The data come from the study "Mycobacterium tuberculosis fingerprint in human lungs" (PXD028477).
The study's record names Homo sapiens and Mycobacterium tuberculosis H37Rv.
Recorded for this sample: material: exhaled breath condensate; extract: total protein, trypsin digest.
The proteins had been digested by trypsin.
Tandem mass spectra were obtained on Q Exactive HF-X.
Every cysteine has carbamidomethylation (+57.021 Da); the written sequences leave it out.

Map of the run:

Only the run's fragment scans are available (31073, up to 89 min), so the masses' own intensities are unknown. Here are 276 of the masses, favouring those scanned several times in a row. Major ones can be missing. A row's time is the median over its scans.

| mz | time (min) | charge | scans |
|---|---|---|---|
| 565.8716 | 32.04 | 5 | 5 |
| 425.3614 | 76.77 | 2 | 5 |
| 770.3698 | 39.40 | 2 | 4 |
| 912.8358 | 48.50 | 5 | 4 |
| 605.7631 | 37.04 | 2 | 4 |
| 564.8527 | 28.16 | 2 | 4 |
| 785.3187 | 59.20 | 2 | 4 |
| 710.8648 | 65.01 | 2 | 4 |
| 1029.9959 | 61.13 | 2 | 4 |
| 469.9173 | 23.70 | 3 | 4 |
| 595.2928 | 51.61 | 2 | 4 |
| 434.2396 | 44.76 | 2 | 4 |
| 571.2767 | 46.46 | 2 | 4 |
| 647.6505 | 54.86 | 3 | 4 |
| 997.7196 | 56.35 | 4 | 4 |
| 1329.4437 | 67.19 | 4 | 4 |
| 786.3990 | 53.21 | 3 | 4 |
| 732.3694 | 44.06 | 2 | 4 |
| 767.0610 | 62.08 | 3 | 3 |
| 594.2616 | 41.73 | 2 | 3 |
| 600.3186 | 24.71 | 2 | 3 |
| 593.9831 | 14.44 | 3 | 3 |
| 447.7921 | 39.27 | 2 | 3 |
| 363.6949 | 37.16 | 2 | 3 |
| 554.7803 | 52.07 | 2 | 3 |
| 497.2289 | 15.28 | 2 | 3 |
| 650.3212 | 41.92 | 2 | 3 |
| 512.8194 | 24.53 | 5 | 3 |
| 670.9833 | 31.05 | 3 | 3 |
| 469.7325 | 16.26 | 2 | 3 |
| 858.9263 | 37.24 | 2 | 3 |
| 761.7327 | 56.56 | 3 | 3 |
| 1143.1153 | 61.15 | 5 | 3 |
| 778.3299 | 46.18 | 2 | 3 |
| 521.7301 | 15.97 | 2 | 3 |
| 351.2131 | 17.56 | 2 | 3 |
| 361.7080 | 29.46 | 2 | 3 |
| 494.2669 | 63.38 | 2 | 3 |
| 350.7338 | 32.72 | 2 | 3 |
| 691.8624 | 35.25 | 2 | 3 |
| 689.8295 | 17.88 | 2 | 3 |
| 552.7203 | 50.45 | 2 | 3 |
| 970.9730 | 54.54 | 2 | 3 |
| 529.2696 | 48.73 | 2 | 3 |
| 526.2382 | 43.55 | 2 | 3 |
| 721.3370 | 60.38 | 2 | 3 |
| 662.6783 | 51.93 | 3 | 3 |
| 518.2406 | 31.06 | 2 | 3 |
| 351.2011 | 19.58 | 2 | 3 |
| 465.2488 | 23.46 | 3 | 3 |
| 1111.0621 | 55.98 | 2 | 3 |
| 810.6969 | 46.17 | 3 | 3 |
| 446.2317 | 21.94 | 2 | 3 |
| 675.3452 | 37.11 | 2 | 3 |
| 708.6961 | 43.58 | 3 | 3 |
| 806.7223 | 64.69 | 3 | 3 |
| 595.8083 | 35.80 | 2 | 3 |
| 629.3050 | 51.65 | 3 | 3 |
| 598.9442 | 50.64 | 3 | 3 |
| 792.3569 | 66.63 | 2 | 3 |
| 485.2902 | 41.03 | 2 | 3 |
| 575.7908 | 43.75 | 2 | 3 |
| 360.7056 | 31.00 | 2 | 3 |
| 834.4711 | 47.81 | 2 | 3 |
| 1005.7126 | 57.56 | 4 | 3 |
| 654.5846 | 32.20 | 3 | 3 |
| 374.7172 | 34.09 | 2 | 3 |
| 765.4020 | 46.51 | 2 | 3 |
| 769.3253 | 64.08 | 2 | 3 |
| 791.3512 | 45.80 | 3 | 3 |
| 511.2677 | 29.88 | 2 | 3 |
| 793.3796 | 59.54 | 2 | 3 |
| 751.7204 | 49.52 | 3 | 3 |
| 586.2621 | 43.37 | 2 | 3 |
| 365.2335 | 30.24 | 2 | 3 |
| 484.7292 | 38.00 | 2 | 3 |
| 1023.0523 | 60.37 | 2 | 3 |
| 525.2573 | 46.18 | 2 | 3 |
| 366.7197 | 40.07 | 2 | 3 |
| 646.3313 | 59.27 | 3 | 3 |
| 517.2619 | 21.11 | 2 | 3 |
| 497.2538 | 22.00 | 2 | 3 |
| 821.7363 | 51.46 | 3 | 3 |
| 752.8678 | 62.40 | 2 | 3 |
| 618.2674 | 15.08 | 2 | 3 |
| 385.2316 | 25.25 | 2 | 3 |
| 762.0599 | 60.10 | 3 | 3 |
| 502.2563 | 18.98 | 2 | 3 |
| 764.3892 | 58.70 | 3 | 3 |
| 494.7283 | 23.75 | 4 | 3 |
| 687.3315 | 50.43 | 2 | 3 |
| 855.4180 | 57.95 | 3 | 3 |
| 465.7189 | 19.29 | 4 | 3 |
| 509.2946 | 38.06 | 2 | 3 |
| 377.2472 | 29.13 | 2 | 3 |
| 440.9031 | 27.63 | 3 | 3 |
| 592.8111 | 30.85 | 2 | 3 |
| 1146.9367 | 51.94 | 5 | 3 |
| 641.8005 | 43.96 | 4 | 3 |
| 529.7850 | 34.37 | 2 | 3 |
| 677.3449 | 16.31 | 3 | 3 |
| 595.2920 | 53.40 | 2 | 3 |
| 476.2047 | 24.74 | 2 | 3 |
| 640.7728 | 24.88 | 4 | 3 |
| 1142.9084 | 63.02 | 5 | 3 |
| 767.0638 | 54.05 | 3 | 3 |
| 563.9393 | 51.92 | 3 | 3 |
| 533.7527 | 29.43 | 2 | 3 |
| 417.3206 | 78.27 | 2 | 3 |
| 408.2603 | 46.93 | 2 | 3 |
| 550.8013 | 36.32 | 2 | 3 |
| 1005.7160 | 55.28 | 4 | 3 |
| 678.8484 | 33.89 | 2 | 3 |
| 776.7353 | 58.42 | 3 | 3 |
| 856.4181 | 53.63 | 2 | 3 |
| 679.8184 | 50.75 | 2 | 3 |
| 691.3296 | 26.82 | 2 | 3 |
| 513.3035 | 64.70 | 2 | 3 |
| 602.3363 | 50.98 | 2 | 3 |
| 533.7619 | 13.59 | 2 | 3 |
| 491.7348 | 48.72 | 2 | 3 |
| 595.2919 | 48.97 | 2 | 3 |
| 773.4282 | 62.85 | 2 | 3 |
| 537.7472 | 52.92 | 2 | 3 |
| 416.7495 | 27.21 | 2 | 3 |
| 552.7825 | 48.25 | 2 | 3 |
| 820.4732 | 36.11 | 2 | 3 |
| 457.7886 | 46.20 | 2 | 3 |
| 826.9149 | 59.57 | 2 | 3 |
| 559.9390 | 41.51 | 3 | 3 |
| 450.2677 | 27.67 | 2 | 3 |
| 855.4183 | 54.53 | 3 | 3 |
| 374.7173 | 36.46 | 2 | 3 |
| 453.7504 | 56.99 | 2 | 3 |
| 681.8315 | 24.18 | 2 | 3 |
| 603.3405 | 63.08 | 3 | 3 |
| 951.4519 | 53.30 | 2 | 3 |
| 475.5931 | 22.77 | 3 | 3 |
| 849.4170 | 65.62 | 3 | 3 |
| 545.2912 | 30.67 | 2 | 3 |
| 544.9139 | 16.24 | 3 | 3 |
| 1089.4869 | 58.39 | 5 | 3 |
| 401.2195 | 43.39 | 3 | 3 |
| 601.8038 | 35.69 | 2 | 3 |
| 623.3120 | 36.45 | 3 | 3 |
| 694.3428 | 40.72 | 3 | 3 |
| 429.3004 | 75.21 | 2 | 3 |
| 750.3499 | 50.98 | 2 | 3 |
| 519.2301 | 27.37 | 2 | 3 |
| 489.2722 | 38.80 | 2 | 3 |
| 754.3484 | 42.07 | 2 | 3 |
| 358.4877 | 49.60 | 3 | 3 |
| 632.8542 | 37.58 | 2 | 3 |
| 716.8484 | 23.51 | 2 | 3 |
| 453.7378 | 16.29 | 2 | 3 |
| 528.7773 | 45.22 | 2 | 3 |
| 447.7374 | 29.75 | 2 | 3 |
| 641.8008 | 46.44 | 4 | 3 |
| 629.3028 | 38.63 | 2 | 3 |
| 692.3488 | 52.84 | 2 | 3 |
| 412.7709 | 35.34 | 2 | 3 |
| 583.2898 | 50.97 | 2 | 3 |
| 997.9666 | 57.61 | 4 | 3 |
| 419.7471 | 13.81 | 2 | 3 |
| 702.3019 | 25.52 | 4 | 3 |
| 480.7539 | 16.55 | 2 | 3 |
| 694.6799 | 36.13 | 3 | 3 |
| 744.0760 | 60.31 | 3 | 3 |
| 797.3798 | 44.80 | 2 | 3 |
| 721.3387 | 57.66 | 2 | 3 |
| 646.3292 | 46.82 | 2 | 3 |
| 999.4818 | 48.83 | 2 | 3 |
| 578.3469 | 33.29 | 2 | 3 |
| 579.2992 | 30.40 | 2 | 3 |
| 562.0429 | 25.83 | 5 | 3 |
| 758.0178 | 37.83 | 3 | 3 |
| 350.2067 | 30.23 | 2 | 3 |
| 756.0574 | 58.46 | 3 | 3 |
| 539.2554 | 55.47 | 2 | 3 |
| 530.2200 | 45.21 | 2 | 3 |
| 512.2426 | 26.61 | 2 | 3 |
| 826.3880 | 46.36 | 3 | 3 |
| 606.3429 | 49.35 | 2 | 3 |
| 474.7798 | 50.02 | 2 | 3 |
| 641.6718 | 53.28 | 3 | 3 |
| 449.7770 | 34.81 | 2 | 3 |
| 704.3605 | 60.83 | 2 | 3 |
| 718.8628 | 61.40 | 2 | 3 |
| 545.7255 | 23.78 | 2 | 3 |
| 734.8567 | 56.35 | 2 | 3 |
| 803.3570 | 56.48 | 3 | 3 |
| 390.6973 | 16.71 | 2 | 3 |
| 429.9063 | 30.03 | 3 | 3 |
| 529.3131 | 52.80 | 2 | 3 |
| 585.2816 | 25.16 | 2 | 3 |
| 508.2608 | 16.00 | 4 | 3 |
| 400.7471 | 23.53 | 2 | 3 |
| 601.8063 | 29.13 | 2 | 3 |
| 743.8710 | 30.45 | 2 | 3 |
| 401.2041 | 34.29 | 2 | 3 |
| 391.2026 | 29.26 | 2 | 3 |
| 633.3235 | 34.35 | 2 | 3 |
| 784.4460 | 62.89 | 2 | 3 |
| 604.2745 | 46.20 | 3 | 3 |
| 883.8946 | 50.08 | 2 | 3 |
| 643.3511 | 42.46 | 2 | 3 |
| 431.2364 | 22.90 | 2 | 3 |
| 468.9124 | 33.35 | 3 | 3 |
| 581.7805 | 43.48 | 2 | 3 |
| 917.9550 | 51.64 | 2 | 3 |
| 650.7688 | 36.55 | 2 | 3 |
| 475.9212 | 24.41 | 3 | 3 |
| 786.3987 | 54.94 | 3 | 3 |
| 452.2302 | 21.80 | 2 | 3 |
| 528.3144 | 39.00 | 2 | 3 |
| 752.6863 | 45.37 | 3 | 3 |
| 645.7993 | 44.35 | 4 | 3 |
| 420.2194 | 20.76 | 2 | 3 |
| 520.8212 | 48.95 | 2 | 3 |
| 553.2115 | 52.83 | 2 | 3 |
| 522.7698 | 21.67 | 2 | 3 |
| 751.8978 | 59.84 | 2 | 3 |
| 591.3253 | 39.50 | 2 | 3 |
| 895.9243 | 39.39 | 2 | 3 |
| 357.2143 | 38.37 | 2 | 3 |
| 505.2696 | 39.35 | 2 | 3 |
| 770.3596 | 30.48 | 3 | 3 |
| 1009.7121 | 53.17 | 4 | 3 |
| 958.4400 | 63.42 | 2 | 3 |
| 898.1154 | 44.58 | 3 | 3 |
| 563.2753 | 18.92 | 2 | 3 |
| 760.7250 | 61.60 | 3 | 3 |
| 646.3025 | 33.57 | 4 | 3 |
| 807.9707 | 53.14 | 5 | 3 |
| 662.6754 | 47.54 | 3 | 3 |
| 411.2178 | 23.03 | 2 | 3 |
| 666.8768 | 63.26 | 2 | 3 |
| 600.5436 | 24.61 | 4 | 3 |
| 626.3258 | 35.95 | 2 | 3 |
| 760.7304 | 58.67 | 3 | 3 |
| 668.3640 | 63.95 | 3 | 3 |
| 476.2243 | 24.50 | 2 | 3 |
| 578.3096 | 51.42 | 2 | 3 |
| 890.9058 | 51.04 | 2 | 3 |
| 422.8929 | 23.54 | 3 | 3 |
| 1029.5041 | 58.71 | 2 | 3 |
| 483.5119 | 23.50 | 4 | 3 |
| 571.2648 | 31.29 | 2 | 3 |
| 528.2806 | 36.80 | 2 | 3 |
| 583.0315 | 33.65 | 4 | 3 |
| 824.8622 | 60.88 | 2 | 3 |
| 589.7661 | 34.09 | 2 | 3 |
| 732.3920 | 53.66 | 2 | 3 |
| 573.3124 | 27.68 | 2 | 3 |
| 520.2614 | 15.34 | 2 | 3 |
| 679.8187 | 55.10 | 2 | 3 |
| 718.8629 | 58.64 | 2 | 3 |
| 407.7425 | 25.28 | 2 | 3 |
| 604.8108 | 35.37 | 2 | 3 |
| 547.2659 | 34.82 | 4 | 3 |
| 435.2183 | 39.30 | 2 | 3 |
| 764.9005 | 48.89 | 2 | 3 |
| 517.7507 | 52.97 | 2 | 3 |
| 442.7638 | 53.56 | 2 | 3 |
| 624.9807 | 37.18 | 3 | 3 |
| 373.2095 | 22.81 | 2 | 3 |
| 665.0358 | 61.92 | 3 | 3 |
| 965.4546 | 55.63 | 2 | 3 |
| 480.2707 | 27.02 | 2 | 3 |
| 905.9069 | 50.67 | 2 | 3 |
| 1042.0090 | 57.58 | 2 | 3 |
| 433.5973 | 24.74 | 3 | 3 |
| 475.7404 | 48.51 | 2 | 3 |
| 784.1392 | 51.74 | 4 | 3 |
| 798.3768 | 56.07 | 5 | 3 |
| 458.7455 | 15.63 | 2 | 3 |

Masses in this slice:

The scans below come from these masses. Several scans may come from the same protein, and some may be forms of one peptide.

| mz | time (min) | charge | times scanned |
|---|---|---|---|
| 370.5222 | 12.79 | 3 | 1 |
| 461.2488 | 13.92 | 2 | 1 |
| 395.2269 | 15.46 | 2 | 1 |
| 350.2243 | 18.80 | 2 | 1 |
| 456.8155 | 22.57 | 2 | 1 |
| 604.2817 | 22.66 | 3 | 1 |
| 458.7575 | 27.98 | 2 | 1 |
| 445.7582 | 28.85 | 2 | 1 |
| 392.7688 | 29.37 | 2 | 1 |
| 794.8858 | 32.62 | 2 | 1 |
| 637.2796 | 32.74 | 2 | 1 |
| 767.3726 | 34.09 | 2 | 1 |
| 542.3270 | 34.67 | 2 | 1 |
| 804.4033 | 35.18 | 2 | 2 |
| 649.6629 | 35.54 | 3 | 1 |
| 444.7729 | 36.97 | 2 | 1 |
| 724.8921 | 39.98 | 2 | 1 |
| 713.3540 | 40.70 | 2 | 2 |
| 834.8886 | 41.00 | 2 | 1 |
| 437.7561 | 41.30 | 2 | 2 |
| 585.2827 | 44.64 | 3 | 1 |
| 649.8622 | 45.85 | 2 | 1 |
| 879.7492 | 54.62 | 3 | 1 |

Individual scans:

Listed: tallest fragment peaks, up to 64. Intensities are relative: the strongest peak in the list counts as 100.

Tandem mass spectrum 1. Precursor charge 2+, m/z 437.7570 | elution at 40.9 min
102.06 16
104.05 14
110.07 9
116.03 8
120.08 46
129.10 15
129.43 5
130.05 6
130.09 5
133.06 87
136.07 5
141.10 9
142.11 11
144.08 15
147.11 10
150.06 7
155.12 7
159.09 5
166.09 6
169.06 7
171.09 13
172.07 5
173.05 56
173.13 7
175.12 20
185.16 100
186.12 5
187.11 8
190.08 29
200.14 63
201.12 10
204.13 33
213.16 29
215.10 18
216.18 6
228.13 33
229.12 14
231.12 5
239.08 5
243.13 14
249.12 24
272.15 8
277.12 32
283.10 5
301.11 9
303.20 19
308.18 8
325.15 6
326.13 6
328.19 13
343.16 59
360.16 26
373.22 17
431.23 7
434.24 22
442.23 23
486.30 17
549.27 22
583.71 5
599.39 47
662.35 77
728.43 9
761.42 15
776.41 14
Best match: LVLDMVGK
Estimated confidence: secure, 99%
Lower-ranked matches: none in contention
From: Inosine-5'-monophosphate dehydrogenase (guaB, P9WKI7, Mycobacterium tuberculosis)
Fragment annotation:
104.05	imm(M)
129.10	y1-18
130.09	y1-17
147.11	y1
185.16	a2
186.12	y2-18
187.11	y2-17
204.13	y2
213.16	b2
303.20	y3
328.19	int(VLD)
360.16	int(LDM)
434.24	y4
549.27	y5
662.35	y6
761.42	y7

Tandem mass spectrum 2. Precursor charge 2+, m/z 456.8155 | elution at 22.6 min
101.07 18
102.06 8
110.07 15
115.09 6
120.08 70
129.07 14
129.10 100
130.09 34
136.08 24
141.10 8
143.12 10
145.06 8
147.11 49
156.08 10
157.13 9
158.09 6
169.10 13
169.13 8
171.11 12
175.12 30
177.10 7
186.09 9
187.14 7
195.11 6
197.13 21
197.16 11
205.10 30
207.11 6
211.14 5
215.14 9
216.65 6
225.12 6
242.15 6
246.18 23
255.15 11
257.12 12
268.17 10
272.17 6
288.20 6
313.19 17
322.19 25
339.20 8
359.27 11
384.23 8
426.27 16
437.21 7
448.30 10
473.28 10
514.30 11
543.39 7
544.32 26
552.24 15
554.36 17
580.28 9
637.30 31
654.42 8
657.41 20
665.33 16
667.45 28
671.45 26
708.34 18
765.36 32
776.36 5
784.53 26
Best match: KLQAIIVK
Estimated confidence: secure, 99%
Lower-ranked matches: none in contention
From: Probable acyl-CoA dehydrogenase FadE23 (fadE23, P95186, Mycobacterium tuberculosis)
Fragment annotation:
101.07	imm(Q)
129.10	y1-18
130.09	y1-17
147.11	y1
246.18	y2
313.19	int(LQA)
359.27	y3
426.27	int(LQAI)
448.30	parent-17^2+
543.39	y5
554.36	b5
654.42	y6-17
667.45	b6
671.45	y6
784.53	y7

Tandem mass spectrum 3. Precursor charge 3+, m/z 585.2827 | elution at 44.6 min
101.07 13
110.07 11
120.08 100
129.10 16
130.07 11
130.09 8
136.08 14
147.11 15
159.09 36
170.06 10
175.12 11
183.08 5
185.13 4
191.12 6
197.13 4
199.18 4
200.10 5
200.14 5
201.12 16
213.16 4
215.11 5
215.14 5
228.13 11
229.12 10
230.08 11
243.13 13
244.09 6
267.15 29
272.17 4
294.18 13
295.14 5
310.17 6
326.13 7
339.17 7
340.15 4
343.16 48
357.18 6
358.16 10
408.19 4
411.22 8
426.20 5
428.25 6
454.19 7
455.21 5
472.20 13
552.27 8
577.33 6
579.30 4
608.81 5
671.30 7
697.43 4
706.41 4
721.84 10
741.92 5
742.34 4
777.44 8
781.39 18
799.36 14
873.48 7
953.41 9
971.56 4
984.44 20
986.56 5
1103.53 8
Best match: FFQDLGGAHPSTWYK
Estimated confidence: probable, 90%
Lower-ranked matches: none in contention
From: Esterase Rv3036c (TB22.2, I6YF08, Mycobacterium tuberculosis)
Fragment annotation:
101.07	imm(Q)
110.07	imm(H)
120.08	imm(F)
129.10	y1-18
130.09	y1-17
136.08	imm(Y)
147.11	y1
159.09	imm(W)
228.13	int(LGG)
267.15	a2
295.14	b2
310.17	y2
343.16	int(DLGG)
357.18	int(QDL)
552.27	y10^2+
579.30	y4-18
608.81	y11^2+
721.84	y13-17^2+
781.39	y6
1103.53	y10
Likely interfering peptide: WGQGAFDDFK, charge 2, m/z 585.76; its peaks: y2 294.18, y5 671.30, y6 742.34, y7 799.36, y9 984.44

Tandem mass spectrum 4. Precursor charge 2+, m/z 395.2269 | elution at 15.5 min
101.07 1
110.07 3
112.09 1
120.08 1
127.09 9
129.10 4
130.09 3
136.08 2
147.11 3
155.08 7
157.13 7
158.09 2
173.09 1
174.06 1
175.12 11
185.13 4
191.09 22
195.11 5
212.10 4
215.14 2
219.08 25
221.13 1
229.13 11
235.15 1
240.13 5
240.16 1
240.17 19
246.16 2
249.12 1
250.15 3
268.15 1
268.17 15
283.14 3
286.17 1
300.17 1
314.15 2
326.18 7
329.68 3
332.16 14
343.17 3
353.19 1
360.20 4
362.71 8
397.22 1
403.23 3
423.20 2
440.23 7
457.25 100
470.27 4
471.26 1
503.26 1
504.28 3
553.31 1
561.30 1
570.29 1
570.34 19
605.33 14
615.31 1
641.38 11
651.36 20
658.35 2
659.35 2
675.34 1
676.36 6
Best match: LATTVER
Estimated confidence: secure, 99%
Lower-ranked matches: none in contention
From: Uncharacterized NTE family protein Rv2565 (Rv2565, P9WIY7, Mycobacterium tuberculosis) (or a close relative)
Fragment annotation:
112.09	imm(R-17)
157.13	a2
158.09	y1-17
175.12	y1
185.13	b2
268.17	b3-18
286.17	b3
329.68	y6-18^2+
403.23	y3
504.28	y4
605.33	y5
658.35	y6-18
676.36	y6
Likely interfering peptide: M(+15.99)ALPNAR, charge 2, m/z 394.71; its peaks: b2 219.08, y2 246.16, b3 332.16, y3 360.20, y4 457.25, y5 570.34, y6 641.38

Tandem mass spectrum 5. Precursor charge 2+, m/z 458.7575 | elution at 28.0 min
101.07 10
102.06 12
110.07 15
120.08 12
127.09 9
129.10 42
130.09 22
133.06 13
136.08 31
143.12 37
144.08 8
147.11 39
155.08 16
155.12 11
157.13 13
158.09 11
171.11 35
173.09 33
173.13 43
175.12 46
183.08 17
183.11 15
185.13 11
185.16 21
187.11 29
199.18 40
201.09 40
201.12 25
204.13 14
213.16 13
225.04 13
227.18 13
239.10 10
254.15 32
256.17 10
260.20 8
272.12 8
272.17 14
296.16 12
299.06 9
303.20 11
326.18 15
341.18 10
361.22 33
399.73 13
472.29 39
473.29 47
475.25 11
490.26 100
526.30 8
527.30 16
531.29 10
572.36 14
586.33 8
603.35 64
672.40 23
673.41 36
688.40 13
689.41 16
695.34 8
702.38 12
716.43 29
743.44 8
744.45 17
Best match: EALIESVR
Estimated confidence: secure, 99%
Lower-ranked matches: none in contention
From: Sensor histidine kinase PdtaS (pdtaS, P9WGL5, Mycobacterium tuberculosis)
Fragment annotation:
102.06	a1
158.09	y1-17
173.09	a2
175.12	y1
183.08	b2-18
201.09	b2
296.16	b3-18
361.22	y3
490.26	y4
603.35	y5
716.43	y6

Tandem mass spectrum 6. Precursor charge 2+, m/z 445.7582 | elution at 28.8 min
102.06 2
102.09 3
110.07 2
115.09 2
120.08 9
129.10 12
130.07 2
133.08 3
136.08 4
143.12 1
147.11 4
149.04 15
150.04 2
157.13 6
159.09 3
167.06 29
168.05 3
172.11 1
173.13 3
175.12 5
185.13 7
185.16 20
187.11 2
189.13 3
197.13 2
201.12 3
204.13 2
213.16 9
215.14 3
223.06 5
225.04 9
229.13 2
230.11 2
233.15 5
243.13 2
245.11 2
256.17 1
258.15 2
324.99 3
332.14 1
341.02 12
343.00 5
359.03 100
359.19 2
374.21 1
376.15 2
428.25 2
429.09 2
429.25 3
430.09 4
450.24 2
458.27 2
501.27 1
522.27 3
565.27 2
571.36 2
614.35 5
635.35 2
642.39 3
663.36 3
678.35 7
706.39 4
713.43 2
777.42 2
Against scan 1, this peptide measures about 16.00 Da heavier. Recurring here: scan 1's b2, y1 and y2. Moved by the same mass: scan 1's y4 to 450.24, y5 to 565.27, y6 to 678.35, y7 to 777.42.
Best match: LVLDM(+15.99)VGK
Estimated confidence: probable, 90%
Lower-ranked matches: none in contention
From: Inosine-5'-monophosphate dehydrogenase (guaB, P9WKI7, Mycobacterium tuberculosis)
Fragment annotation:
129.10	y1-18
147.11	y1
185.16	a2
187.11	y2-17
204.13	y2
213.16	b2
450.24	y4
501.27	y5-64
565.27	y5
614.35	y6-64
678.35	y6
777.42	y7

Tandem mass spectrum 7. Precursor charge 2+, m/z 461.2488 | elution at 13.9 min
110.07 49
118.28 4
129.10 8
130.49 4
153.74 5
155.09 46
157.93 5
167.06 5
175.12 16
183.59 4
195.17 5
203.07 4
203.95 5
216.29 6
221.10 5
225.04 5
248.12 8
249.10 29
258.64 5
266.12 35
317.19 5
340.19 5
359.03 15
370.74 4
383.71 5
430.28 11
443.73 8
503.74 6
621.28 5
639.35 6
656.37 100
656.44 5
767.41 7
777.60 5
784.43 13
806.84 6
Best match: HQPELAAR
Estimated confidence: secure, 99%
Lower-ranked matches: none in contention
From: Sensor histidine kinase PdtaS (pdtaS, P9WGL5, Mycobacterium tuberculosis)
Fragment annotation:
110.07	imm(H)
175.12	y1
248.12	b2-18
249.10	b2-17
266.12	b2
317.19	y3
340.19	int(PEL)
383.71	y7-18^2+
430.28	y4
639.35	y6-17
656.37	y6
767.41	y7-17
784.43	y7

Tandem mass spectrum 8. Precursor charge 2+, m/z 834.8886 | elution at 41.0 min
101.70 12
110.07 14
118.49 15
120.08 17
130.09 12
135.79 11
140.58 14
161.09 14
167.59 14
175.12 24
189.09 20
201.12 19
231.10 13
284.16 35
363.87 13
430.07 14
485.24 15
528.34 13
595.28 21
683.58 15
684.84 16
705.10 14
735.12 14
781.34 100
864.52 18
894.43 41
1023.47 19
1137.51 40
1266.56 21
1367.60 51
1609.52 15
Best match: TSLTENEIGEFSGER
Estimated confidence: secure, 99%
Lower-ranked matches: none in contention
From: DNA 3'-5' helicase XPB (XPB, O53873, Mycobacterium tuberculosis)
Fragment annotation:
120.08	imm(F)
161.09	a2
175.12	y1
189.09	b2
201.12	int(SL)
231.10	int(TE)
284.16	b3-18
595.28	y5
781.34	y7
894.43	y8
1023.47	y9
1137.51	y10
1266.56	y11
1367.60	y12

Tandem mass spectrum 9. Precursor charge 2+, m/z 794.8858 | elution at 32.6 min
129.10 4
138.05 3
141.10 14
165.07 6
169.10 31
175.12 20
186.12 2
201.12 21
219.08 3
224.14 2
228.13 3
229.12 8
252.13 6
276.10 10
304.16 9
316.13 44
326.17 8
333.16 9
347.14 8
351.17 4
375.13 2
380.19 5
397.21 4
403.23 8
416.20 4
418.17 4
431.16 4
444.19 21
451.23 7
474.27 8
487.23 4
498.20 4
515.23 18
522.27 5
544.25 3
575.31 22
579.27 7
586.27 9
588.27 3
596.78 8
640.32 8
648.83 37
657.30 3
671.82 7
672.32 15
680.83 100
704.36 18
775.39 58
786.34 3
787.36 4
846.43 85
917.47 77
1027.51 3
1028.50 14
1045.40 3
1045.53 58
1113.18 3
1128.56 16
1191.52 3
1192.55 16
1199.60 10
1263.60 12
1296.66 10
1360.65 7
Best match: DLPAM(+15.99)QAAAETAVER
Estimated confidence: secure, 99%
Lower-ranked matches: none in contention
From: Probable oxidoreductase (Rv2129c, O33263, Mycobacterium tuberculosis)
Fragment annotation:
141.10	int(PA-28)
169.10	int(PA)
175.12	y1
201.12	a2
219.08	int(AM(+15.99))
229.12	b2
276.10	int(M(+15.99)Q)
304.16	y2
316.13	int(PAM(+15.99))
326.17	b3
347.14	int(AM(+15.99)Q)
397.21	b4
403.23	y3
418.17	int(AM(+15.99)QA)
444.19	int(PAM(+15.99)Q)
474.27	y4
515.23	int(PAM(+15.99)QA)
544.25	b5
575.31	y5
586.27	int(PAM(+15.99)QAA)
588.27	y11-17^2+
596.78	y11^2+
648.83	y13-64^2+
671.82	y13-18^2+
672.32	y13-17^2+
680.83	y13^2+
704.36	y6
775.39	y7
846.43	y8
917.47	y9
1027.51	y10-18
1028.50	y10-17
1045.53	y10
1128.56	y11-64
1192.55	y11
1199.60	y12-64
1263.60	y12
1296.66	y13-64
1360.65	y13

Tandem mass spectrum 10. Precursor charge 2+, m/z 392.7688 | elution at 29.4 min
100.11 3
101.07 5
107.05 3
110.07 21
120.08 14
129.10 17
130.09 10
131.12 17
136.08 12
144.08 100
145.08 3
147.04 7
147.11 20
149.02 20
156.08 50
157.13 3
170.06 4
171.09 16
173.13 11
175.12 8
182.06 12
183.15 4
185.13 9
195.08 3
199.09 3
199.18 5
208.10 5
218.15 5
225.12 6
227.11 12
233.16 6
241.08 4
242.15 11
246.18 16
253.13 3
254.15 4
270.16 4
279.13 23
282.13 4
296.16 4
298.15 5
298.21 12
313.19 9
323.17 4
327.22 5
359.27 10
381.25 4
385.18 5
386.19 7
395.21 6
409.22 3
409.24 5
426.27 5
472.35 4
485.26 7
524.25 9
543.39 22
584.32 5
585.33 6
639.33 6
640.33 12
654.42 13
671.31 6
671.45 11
Against scan 2, this peptide measures about 128.09 Da lighter. The peaks in common include that scan's y1, y2, y3, y5 and y6. Moved by the same mass: scan 2's b5 to 426.27 (b4 here).
Best match: LQAIIVK
Estimated confidence: secure, 99%
Lower-ranked matches: none in contention
From: Probable acyl-CoA dehydrogenase FadE23 (fadE23, P95186, Mycobacterium tuberculosis)
Fragment annotation:
101.07	imm(Q)
129.10	y1-18
130.09	y1-17
147.11	y1
225.12	b2-17
242.15	b2
246.18	y2
296.16	b3-17
298.21	int(AII)
313.19	b3
359.27	y3
409.24	b4-17
426.27	b4
472.35	y4
543.39	y5
654.42	y6-17
671.45	y6

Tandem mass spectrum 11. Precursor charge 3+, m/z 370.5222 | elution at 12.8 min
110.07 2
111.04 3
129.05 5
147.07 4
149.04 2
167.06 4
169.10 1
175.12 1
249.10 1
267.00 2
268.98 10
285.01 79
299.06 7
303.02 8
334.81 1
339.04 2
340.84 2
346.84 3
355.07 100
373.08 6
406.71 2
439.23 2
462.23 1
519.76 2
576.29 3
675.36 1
Best match: APEHVHTYR
Estimated confidence: probable, 90%
Lower-ranked matches: none in contention
From: DNA 3'-5' helicase XPB (XPB, O53873, Mycobacterium tuberculosis)
Fragment annotation:
110.07	imm(H)
169.10	b2
175.12	y1
346.84	y8^3+
406.71	y6^2+
439.23	y3
462.23	y7-18^2+
519.76	y8^2+
576.29	y4
675.36	y5

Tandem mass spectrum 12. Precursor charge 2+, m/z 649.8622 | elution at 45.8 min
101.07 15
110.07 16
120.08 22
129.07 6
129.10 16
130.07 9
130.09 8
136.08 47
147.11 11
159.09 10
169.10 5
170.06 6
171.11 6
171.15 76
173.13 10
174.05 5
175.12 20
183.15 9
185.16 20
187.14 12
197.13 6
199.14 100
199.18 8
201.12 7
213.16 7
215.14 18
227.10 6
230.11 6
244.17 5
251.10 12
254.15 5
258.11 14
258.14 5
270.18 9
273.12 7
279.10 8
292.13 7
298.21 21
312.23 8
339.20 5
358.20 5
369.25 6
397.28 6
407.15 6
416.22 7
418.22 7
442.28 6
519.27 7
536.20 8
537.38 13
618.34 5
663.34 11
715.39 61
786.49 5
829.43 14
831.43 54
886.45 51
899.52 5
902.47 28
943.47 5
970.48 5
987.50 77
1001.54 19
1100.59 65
Best match: VVITGNPVTGWR
Estimated confidence: secure, 99%
Lower-ranked matches: none in contention
From: Probable conserved lipoprotein LpqD (lpqD, O50416, Mycobacterium tuberculosis)
Fragment annotation:
159.09	imm(W)
171.15	a2
173.13	int(VT-28)
175.12	y1
185.16	int(VI-28)
187.14	int(IT-28)
197.13	int(PV)
199.14	b2
201.12	int(VT)
213.16	int(VI)
215.14	int(IT)
258.14	int(VTG)
273.12	int(TGN)
312.23	b3
358.20	y6^2+
418.22	y3
519.27	y4
618.34	y5
715.39	y6
829.43	y7
886.45	y8
970.48	y9-17
987.50	y9
1100.59	y10
Likely interfering peptide: VVVVAPYEGPLR, charge 2, m/z 649.88; its peaks: b3 298.21, b4 397.28, y4 442.28, y7 831.43, y8 902.47, y9 1001.54

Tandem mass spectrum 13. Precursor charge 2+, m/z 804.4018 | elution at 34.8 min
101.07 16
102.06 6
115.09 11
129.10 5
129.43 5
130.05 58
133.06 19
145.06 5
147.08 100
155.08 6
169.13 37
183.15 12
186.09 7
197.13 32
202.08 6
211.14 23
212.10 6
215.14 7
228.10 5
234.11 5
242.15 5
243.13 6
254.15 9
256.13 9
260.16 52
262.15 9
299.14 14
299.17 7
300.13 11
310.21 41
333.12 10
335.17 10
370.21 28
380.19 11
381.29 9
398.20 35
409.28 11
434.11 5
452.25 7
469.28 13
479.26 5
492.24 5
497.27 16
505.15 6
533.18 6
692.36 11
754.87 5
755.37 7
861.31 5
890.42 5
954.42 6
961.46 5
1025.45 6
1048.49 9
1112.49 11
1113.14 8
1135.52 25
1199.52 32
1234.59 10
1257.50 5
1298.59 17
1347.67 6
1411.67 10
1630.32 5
Best match: VPLVSSAM(+15.99)DTVTESR
Estimated confidence: secure, 99%
Lower-ranked matches: none in contention
From: Inosine-5'-monophosphate dehydrogenase (guaB, P9WKI7, Mycobacterium tuberculosis)
Fragment annotation:
102.06	imm(E)
169.13	a2
197.13	b2
262.15	y2
310.21	b3
381.29	a4
409.28	b4
492.24	y4
692.36	y6
754.87	y14^2+
755.37	y14^2+ isotope
890.42	y8-64
954.42	y8
961.46	y9-64
1025.45	y9
1048.49	y10-64
1112.49	y10
1135.52	y11-64
1199.52	y11
1234.59	y12-64
1298.59	y12
1347.67	y13-64
1411.67	y13

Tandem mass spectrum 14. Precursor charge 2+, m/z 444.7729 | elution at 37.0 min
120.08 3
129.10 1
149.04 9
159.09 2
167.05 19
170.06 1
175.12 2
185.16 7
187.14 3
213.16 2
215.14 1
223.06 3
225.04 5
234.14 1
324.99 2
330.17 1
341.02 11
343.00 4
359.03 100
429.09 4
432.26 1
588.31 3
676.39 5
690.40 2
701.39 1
Best match: LVLTDLSK
Estimated confidence: probable, 90%
Lower-ranked matches: none in contention
From: Probable oxidoreductase (Rv2129c, O33263, Mycobacterium tuberculosis)
Fragment annotation:
129.10	y1-18
185.16	a2
213.16	b2
234.14	y2
676.39	y6

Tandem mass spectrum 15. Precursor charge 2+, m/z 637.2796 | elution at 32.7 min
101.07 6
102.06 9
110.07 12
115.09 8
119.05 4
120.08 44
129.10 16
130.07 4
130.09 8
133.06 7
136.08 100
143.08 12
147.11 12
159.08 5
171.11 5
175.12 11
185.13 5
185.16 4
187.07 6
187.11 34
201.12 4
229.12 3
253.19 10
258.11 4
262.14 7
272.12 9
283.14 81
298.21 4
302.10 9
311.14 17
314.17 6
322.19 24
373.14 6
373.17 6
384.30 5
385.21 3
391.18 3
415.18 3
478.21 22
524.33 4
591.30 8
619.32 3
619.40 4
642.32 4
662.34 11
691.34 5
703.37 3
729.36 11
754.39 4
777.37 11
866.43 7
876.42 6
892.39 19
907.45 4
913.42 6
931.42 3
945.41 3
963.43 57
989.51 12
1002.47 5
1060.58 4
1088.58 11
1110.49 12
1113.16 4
Best match: YFADDALSEDK
Estimated confidence: probable, 90%
Lower-ranked matches: none in contention
From: Inosine-5'-monophosphate dehydrogenase (guaB, P9WKI7, Mycobacterium tuberculosis)
Fragment annotation:
102.06	imm(E)
120.08	imm(F)
129.10	y1-18
130.09	y1-17
136.08	imm(Y)
147.11	y1
159.08	int(AD-28)
185.13	int(AL)
187.07	int(AD)
201.12	int(LS)
262.14	y2
283.14	a2
302.10	int(ADD)
311.14	b2
373.14	int(ADDA)
373.17	y3-18
391.18	y3
415.18	int(DDAL)
478.21	y4
591.30	y5
662.34	y6
777.37	y7
892.39	y8
945.41	y9-18
963.43	y9
1110.49	y10

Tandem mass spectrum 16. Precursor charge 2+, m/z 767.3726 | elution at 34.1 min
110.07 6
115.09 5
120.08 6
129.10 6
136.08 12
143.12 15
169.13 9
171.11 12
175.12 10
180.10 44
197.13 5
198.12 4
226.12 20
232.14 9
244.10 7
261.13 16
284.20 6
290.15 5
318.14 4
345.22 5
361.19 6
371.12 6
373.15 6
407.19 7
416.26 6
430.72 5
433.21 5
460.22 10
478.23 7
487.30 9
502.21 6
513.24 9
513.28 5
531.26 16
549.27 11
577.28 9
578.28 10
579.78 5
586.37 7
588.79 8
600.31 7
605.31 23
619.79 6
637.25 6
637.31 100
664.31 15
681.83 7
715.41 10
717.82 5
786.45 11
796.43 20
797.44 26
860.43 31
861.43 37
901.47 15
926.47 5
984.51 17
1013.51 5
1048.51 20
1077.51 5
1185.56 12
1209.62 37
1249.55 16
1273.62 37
Best match: LM(+15.99)PQM(+15.99)DAEVAALGR
Estimated confidence: secure, 99%
Lower-ranked matches: none in contention
From: Probable oxidoreductase (Rv2129c, O33263, Mycobacterium tuberculosis)
Fragment annotation:
175.12	y1
197.13	b2-64
232.14	y2
261.13	b2
345.22	y3
373.15	int(M(+15.99)PQ)
416.26	y4
487.30	y5
579.78	y11-18^2+
586.37	y6
588.79	y11^2+
605.31	y12-64^2+
637.31	y12^2+
715.41	y7
786.45	y8
901.47	y9
984.51	y10-64
1048.51	y10
1209.62	y12-64
1273.62	y12

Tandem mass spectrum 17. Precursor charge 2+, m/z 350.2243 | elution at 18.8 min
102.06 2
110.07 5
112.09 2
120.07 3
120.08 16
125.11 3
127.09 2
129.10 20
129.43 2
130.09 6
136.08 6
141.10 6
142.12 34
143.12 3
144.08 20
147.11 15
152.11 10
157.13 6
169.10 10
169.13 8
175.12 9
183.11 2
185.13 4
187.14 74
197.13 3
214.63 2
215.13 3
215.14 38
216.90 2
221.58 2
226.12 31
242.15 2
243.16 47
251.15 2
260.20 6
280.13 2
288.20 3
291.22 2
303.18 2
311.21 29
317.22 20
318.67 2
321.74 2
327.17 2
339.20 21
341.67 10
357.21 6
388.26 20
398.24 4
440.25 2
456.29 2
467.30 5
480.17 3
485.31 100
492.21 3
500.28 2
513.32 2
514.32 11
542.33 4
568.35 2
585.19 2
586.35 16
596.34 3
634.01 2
Best match: ITPAGLK
Estimated confidence: secure, 99%
Lower-ranked matches: none in contention
From: Inosine-5'-monophosphate dehydrogenase (guaB, P9WKI7, Mycobacterium tuberculosis)
Fragment annotation:
129.10	y1-18
130.09	y1-17
141.10	int(PA-28)
147.11	y1
169.10	int(PA)
187.14	a2
197.13	b2-18
215.14	b2
226.12	int(PAG)
242.15	int(AGL)
243.16	y5^2+
260.20	y2
317.22	y3
327.17	int(TPAG)
339.20	int(PAGL)
388.26	y4
440.25	b5
485.31	y5
568.35	y6-18
586.35	y6

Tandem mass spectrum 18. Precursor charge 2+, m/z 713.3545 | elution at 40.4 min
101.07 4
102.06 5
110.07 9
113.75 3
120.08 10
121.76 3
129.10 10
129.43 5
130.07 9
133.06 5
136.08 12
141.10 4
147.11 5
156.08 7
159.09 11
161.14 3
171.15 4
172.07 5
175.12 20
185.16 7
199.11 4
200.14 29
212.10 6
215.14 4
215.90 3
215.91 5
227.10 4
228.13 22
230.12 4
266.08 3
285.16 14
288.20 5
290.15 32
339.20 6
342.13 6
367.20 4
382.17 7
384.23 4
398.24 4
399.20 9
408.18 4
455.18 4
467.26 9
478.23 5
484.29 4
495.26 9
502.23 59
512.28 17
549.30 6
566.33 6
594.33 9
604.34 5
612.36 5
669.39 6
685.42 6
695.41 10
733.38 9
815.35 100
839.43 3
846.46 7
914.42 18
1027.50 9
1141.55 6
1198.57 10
Best match: NLGNLVPTDPDDR
Estimated confidence: secure, 99%
Lower-ranked matches: none in contention
From: carbonic anhydrase (Rv3273, P96878, Mycobacterium tuberculosis)
Fragment annotation:
172.07	int(GN)
175.12	y1
199.11	int(PT)
200.14	a2
228.13	b2
285.16	b3
290.15	y2
382.17	b4-17
384.23	int(GNLV)
398.24	int(LGNL)
399.20	b4
408.18	y7^2+
484.29	a5
495.26	b5-17
502.23	y4
512.28	b5
594.33	b6-17
815.35	y7
914.42	y8
1027.50	y9
1141.55	y10
1198.57	y11

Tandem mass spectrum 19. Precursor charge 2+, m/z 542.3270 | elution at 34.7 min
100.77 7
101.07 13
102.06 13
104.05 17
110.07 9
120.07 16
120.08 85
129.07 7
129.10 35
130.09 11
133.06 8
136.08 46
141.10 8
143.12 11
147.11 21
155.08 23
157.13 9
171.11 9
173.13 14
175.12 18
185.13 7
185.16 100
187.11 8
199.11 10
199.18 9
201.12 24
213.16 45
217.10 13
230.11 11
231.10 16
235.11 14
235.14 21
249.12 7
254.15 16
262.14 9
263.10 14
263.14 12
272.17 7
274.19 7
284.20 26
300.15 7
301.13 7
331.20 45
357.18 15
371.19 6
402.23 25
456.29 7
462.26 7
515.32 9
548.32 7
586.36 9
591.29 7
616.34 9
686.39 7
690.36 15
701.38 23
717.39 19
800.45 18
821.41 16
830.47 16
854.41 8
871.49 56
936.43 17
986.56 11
Best match: VIAVDAIAPSK
Estimated confidence: secure, 99%
Lower-ranked matches: none in contention
From: Uncharacterized protein Rv0501 (Rv0501, P9WKT3, Mycobacterium tuberculosis)
Fragment annotation:
129.10	y1-18
130.09	y1-17
147.11	y1
185.16	a2
213.16	b2
284.20	b3
300.15	int(DAI)
331.20	y3
357.18	int(AVDA)
371.19	int(DAIA)
402.23	y4
515.32	y5
586.36	y6
701.38	y7
800.45	y8
871.49	y9
Likely interfering peptide: FDMVETVDK, charge 2, m/z 542.26; its peaks: y2 262.14, b2 263.10, y4 462.26, y5 591.29, y6 690.36, y7 821.41, y8 936.43

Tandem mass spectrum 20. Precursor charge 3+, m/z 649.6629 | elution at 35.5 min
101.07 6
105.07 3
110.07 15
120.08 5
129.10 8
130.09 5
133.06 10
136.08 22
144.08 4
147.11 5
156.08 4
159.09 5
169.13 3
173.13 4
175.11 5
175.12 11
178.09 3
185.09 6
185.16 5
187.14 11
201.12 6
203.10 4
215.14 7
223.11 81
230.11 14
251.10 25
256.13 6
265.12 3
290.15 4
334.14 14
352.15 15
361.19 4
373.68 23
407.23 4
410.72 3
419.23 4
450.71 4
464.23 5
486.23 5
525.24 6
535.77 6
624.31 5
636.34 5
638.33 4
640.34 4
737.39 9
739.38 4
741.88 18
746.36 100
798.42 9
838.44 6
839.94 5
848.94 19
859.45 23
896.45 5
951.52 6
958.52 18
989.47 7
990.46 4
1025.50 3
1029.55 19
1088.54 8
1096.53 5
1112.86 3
Best match: SYTLTGTGHAVIPGQTGMR
Estimated confidence: secure, 99%
Lower-ranked matches: none in contention
From: Putative lipoprotein LppO (lppO, P9WK71, Mycobacterium tuberculosis)
Fragment annotation:
101.07	imm(Q)
110.07	imm(H)
136.08	imm(Y)
175.12	y1
187.14	int(TL-28)
215.14	int(TL)
223.11	a2
230.11	int(QT)
251.10	b2
265.12	int(YT)
334.14	b3-18
352.15	b3
373.68	y7^2+
450.71	b9-18^2+
464.23	y4
486.23	b10-18^2+
535.77	b11-18^2+
741.88	y15^2+
746.36	y7
798.42	y16^2+
839.94	y17-18^2+
848.94	y17^2+
859.45	y8
958.52	y9
989.47	b10
1029.55	y10
1088.54	b11
Likely interfering peptide: TTAENEFVM(+15.99)LK, charge 2, m/z 649.82; its peaks: y1 147.11, b2 203.10, y3 407.23, y7 896.45, y8 1025.50, y9 1096.53

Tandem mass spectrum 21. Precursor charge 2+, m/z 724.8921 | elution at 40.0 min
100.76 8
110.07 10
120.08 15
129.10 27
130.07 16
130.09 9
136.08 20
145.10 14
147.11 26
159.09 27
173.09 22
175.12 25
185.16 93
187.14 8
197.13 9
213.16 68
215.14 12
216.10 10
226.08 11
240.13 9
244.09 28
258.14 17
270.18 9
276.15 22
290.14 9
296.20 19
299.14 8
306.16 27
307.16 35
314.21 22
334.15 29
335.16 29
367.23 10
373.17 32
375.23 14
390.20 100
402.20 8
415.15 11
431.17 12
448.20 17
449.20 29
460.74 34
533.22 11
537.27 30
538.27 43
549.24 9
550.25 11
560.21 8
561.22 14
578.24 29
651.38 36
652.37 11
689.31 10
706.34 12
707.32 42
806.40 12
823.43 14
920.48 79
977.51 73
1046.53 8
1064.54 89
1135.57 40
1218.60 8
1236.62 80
Best match: VITASGPGDLYTVR
Estimated confidence: secure, 99%
Lower-ranked matches: none in contention
From: carbonic anhydrase (Rv3273, P96878, Mycobacterium tuberculosis)
Fragment annotation:
136.08	imm(Y)
145.10	int(TA-28)
173.09	int(TA)
175.12	y1
185.16	a2
187.14	int(IT-28)
197.13	int(IT-18)
213.16	b2
215.14	int(IT)
216.10	int(ASG)
296.20	b3-18
299.14	int(SGPG)
314.21	b3
367.23	b4-18
375.23	y3
449.20	int(GDLY)
460.74	y8^2+
651.38	y5
806.40	y7-17
823.43	y7
920.48	y8
977.51	y9
1046.53	y10-18
1064.54	y10
1135.57	y11
1218.60	y12-18
1236.62	y12

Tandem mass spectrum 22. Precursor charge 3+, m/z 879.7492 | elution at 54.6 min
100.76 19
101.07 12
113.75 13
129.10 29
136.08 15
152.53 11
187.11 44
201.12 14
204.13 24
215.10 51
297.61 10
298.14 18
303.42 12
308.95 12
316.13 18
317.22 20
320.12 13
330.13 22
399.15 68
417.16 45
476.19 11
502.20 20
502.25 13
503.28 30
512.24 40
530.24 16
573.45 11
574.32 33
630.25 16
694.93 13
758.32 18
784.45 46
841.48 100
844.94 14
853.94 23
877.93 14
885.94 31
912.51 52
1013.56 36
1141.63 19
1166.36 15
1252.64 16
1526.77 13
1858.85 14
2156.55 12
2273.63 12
Best match: DVDSIYSSPM(+15.99)AADQQTAGPLAGELGK
Estimated confidence: secure, 99%
Lower-ranked matches: none in contention
From: Probable conserved lipoprotein LpqD (lpqD, O50416, Mycobacterium tuberculosis)
Fragment annotation:
101.07	imm(Q)
129.10	y1-18
136.08	imm(Y)
187.11	a2
201.12	int(SI)
204.13	y2
215.10	b2
316.13	int(PM(+15.99)A)
317.22	y3
330.13	b3
399.15	b4-18
417.16	b4
502.20	int(PM(+15.99)AAD)
502.25	a5
503.28	y5
512.24	b5-18
530.24	b5
574.32	y6
630.25	int(PM(+15.99)AADQ)
784.45	y8
841.48	y9
853.94	y18-64^2+
885.94	y18^2+
912.51	y10
1013.56	y11
1141.63	y12
1252.64	y13-17
1526.77	y16

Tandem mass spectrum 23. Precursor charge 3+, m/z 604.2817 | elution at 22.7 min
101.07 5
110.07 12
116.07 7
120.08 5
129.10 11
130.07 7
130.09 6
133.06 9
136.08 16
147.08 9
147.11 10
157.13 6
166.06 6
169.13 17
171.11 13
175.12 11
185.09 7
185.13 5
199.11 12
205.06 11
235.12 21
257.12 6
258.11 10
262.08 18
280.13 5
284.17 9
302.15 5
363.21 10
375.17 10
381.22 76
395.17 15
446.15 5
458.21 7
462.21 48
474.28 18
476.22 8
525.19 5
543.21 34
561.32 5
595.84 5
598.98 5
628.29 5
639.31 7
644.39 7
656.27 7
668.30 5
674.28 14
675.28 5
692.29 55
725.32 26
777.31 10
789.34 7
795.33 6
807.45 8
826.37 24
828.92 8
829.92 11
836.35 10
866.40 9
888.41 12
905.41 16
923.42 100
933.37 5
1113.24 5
Best match: M(+15.99)GGLTTDPVPTGGDDPHK
Estimated confidence: secure, 99%
Lower-ranked matches: none in contention
From: Inosine-5'-monophosphate dehydrogenase (guaB, P9WKI7, Mycobacterium tuberculosis)
Fragment annotation:
110.07	imm(H)
129.10	y1-18
130.09	y1-17
147.11	y1
171.11	int(GL)
199.11	int(PT)
205.06	b2
235.12	int(PH)
262.08	b3
284.17	y2
363.21	y3-18
375.17	b4
381.22	y3
458.21	b5-18
462.21	y9^2+
476.22	b5
543.21	int(PTGGDD)
628.29	b7-64
668.30	y6
674.28	b7-18
692.29	b7
725.32	y7
789.34	b8
826.37	y8
888.41	b9
905.41	y9-18
923.42	y9

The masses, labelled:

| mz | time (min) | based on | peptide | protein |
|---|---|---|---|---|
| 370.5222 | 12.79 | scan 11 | APEHVHTYR | XPB |
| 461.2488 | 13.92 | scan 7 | HQPELAAR | pdtaS |
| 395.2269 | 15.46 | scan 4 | LATTVER | Rv2565 (or a close relative) |
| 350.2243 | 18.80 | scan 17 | ITPAGLK | guaB |
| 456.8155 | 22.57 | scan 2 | KLQAIIVK | fadE23 |
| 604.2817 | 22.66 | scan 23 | M(+15.99)GGLTTDPVPTGGDDPHK | guaB |
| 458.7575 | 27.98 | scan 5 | EALIESVR | pdtaS |
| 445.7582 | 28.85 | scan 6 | LVLDM(+15.99)VGK | guaB |
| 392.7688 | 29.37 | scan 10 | LQAIIVK | fadE23 |
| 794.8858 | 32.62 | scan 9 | DLPAM(+15.99)QAAAETAVER | Probable oxidoreductase (O33263) |
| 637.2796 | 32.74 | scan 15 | YFADDALSEDK | guaB |
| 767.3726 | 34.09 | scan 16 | LM(+15.99)PQM(+15.99)DAEVAALGR | Probable oxidoreductase (O33263) |
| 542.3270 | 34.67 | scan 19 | VIAVDAIAPSK | Rv0501 |
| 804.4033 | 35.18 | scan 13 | VPLVSSAM(+15.99)DTVTESR | guaB |
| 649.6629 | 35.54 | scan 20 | SYTLTGTGHAVIPGQTGMR | lppO |
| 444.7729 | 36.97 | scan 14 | LVLTDLSK | Probable oxidoreductase (O33263) |
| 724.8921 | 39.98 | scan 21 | VITASGPGDLYTVR | carbonic anhydrase (P96878) |
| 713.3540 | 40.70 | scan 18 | NLGNLVPTDPDDR | carbonic anhydrase (P96878) |
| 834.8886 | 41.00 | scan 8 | TSLTENEIGEFSGER | XPB |
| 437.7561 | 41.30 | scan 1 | LVLDMVGK | guaB |
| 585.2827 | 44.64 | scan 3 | FFQDLGGAHPSTWYK | TB22.2 |
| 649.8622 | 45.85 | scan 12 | VVITGNPVTGWR | lpqD |
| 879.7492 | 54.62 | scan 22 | DVDSIYSSPM(+15.99)AADQQTAGPLAGELGK | lpqD |

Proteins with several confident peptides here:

- Scans 1, 6, 13, 15, 17 and 23: 5 peptides of Inosine-5'-monophosphate dehydrogenase (guaB, P9WKI7, Mycobacterium tuberculosis). These scans cover residues 22-39, 78-92, 291-298, 444-454 and 504-510 of its 529 residues.
- Scans 2 and 10: 2 peptides of Probable acyl-CoA dehydrogenase FadE23 (fadE23, P95186, Mycobacterium tuberculosis). These scans cover residues 10-17 of its 401 residues.
- Scans 5 and 7: 2 peptides of Sensor histidine kinase PdtaS (pdtaS, P9WGL5, Mycobacterium tuberculosis). These scans cover residues 129-136 and 330-337 of its 501 residues.
- Scans 8 and 11: 2 peptides of DNA 3'-5' helicase XPB (XPB, O53873, Mycobacterium tuberculosis). These scans cover residues 39-47 and 245-259 of its 549 residues.
- Scans 9, 14 and 16: 3 peptides of Probable oxidoreductase (Rv2129c, O33263, Mycobacterium tuberculosis). These scans cover residues 33-40, 65-79 and 268-281 of its 293 residues.
- Scans 12 and 22: 2 peptides of Probable conserved lipoprotein LpqD (lpqD, O50416, Mycobacterium tuberculosis). These scans cover residues 81-106 and 214-225 of its 236 residues.
- Scans 18 and 21: 2 peptides of carbonic anhydrase (Rv3273, P96878, Mycobacterium tuberculosis). These scans cover residues 593-619 of its 764 residues.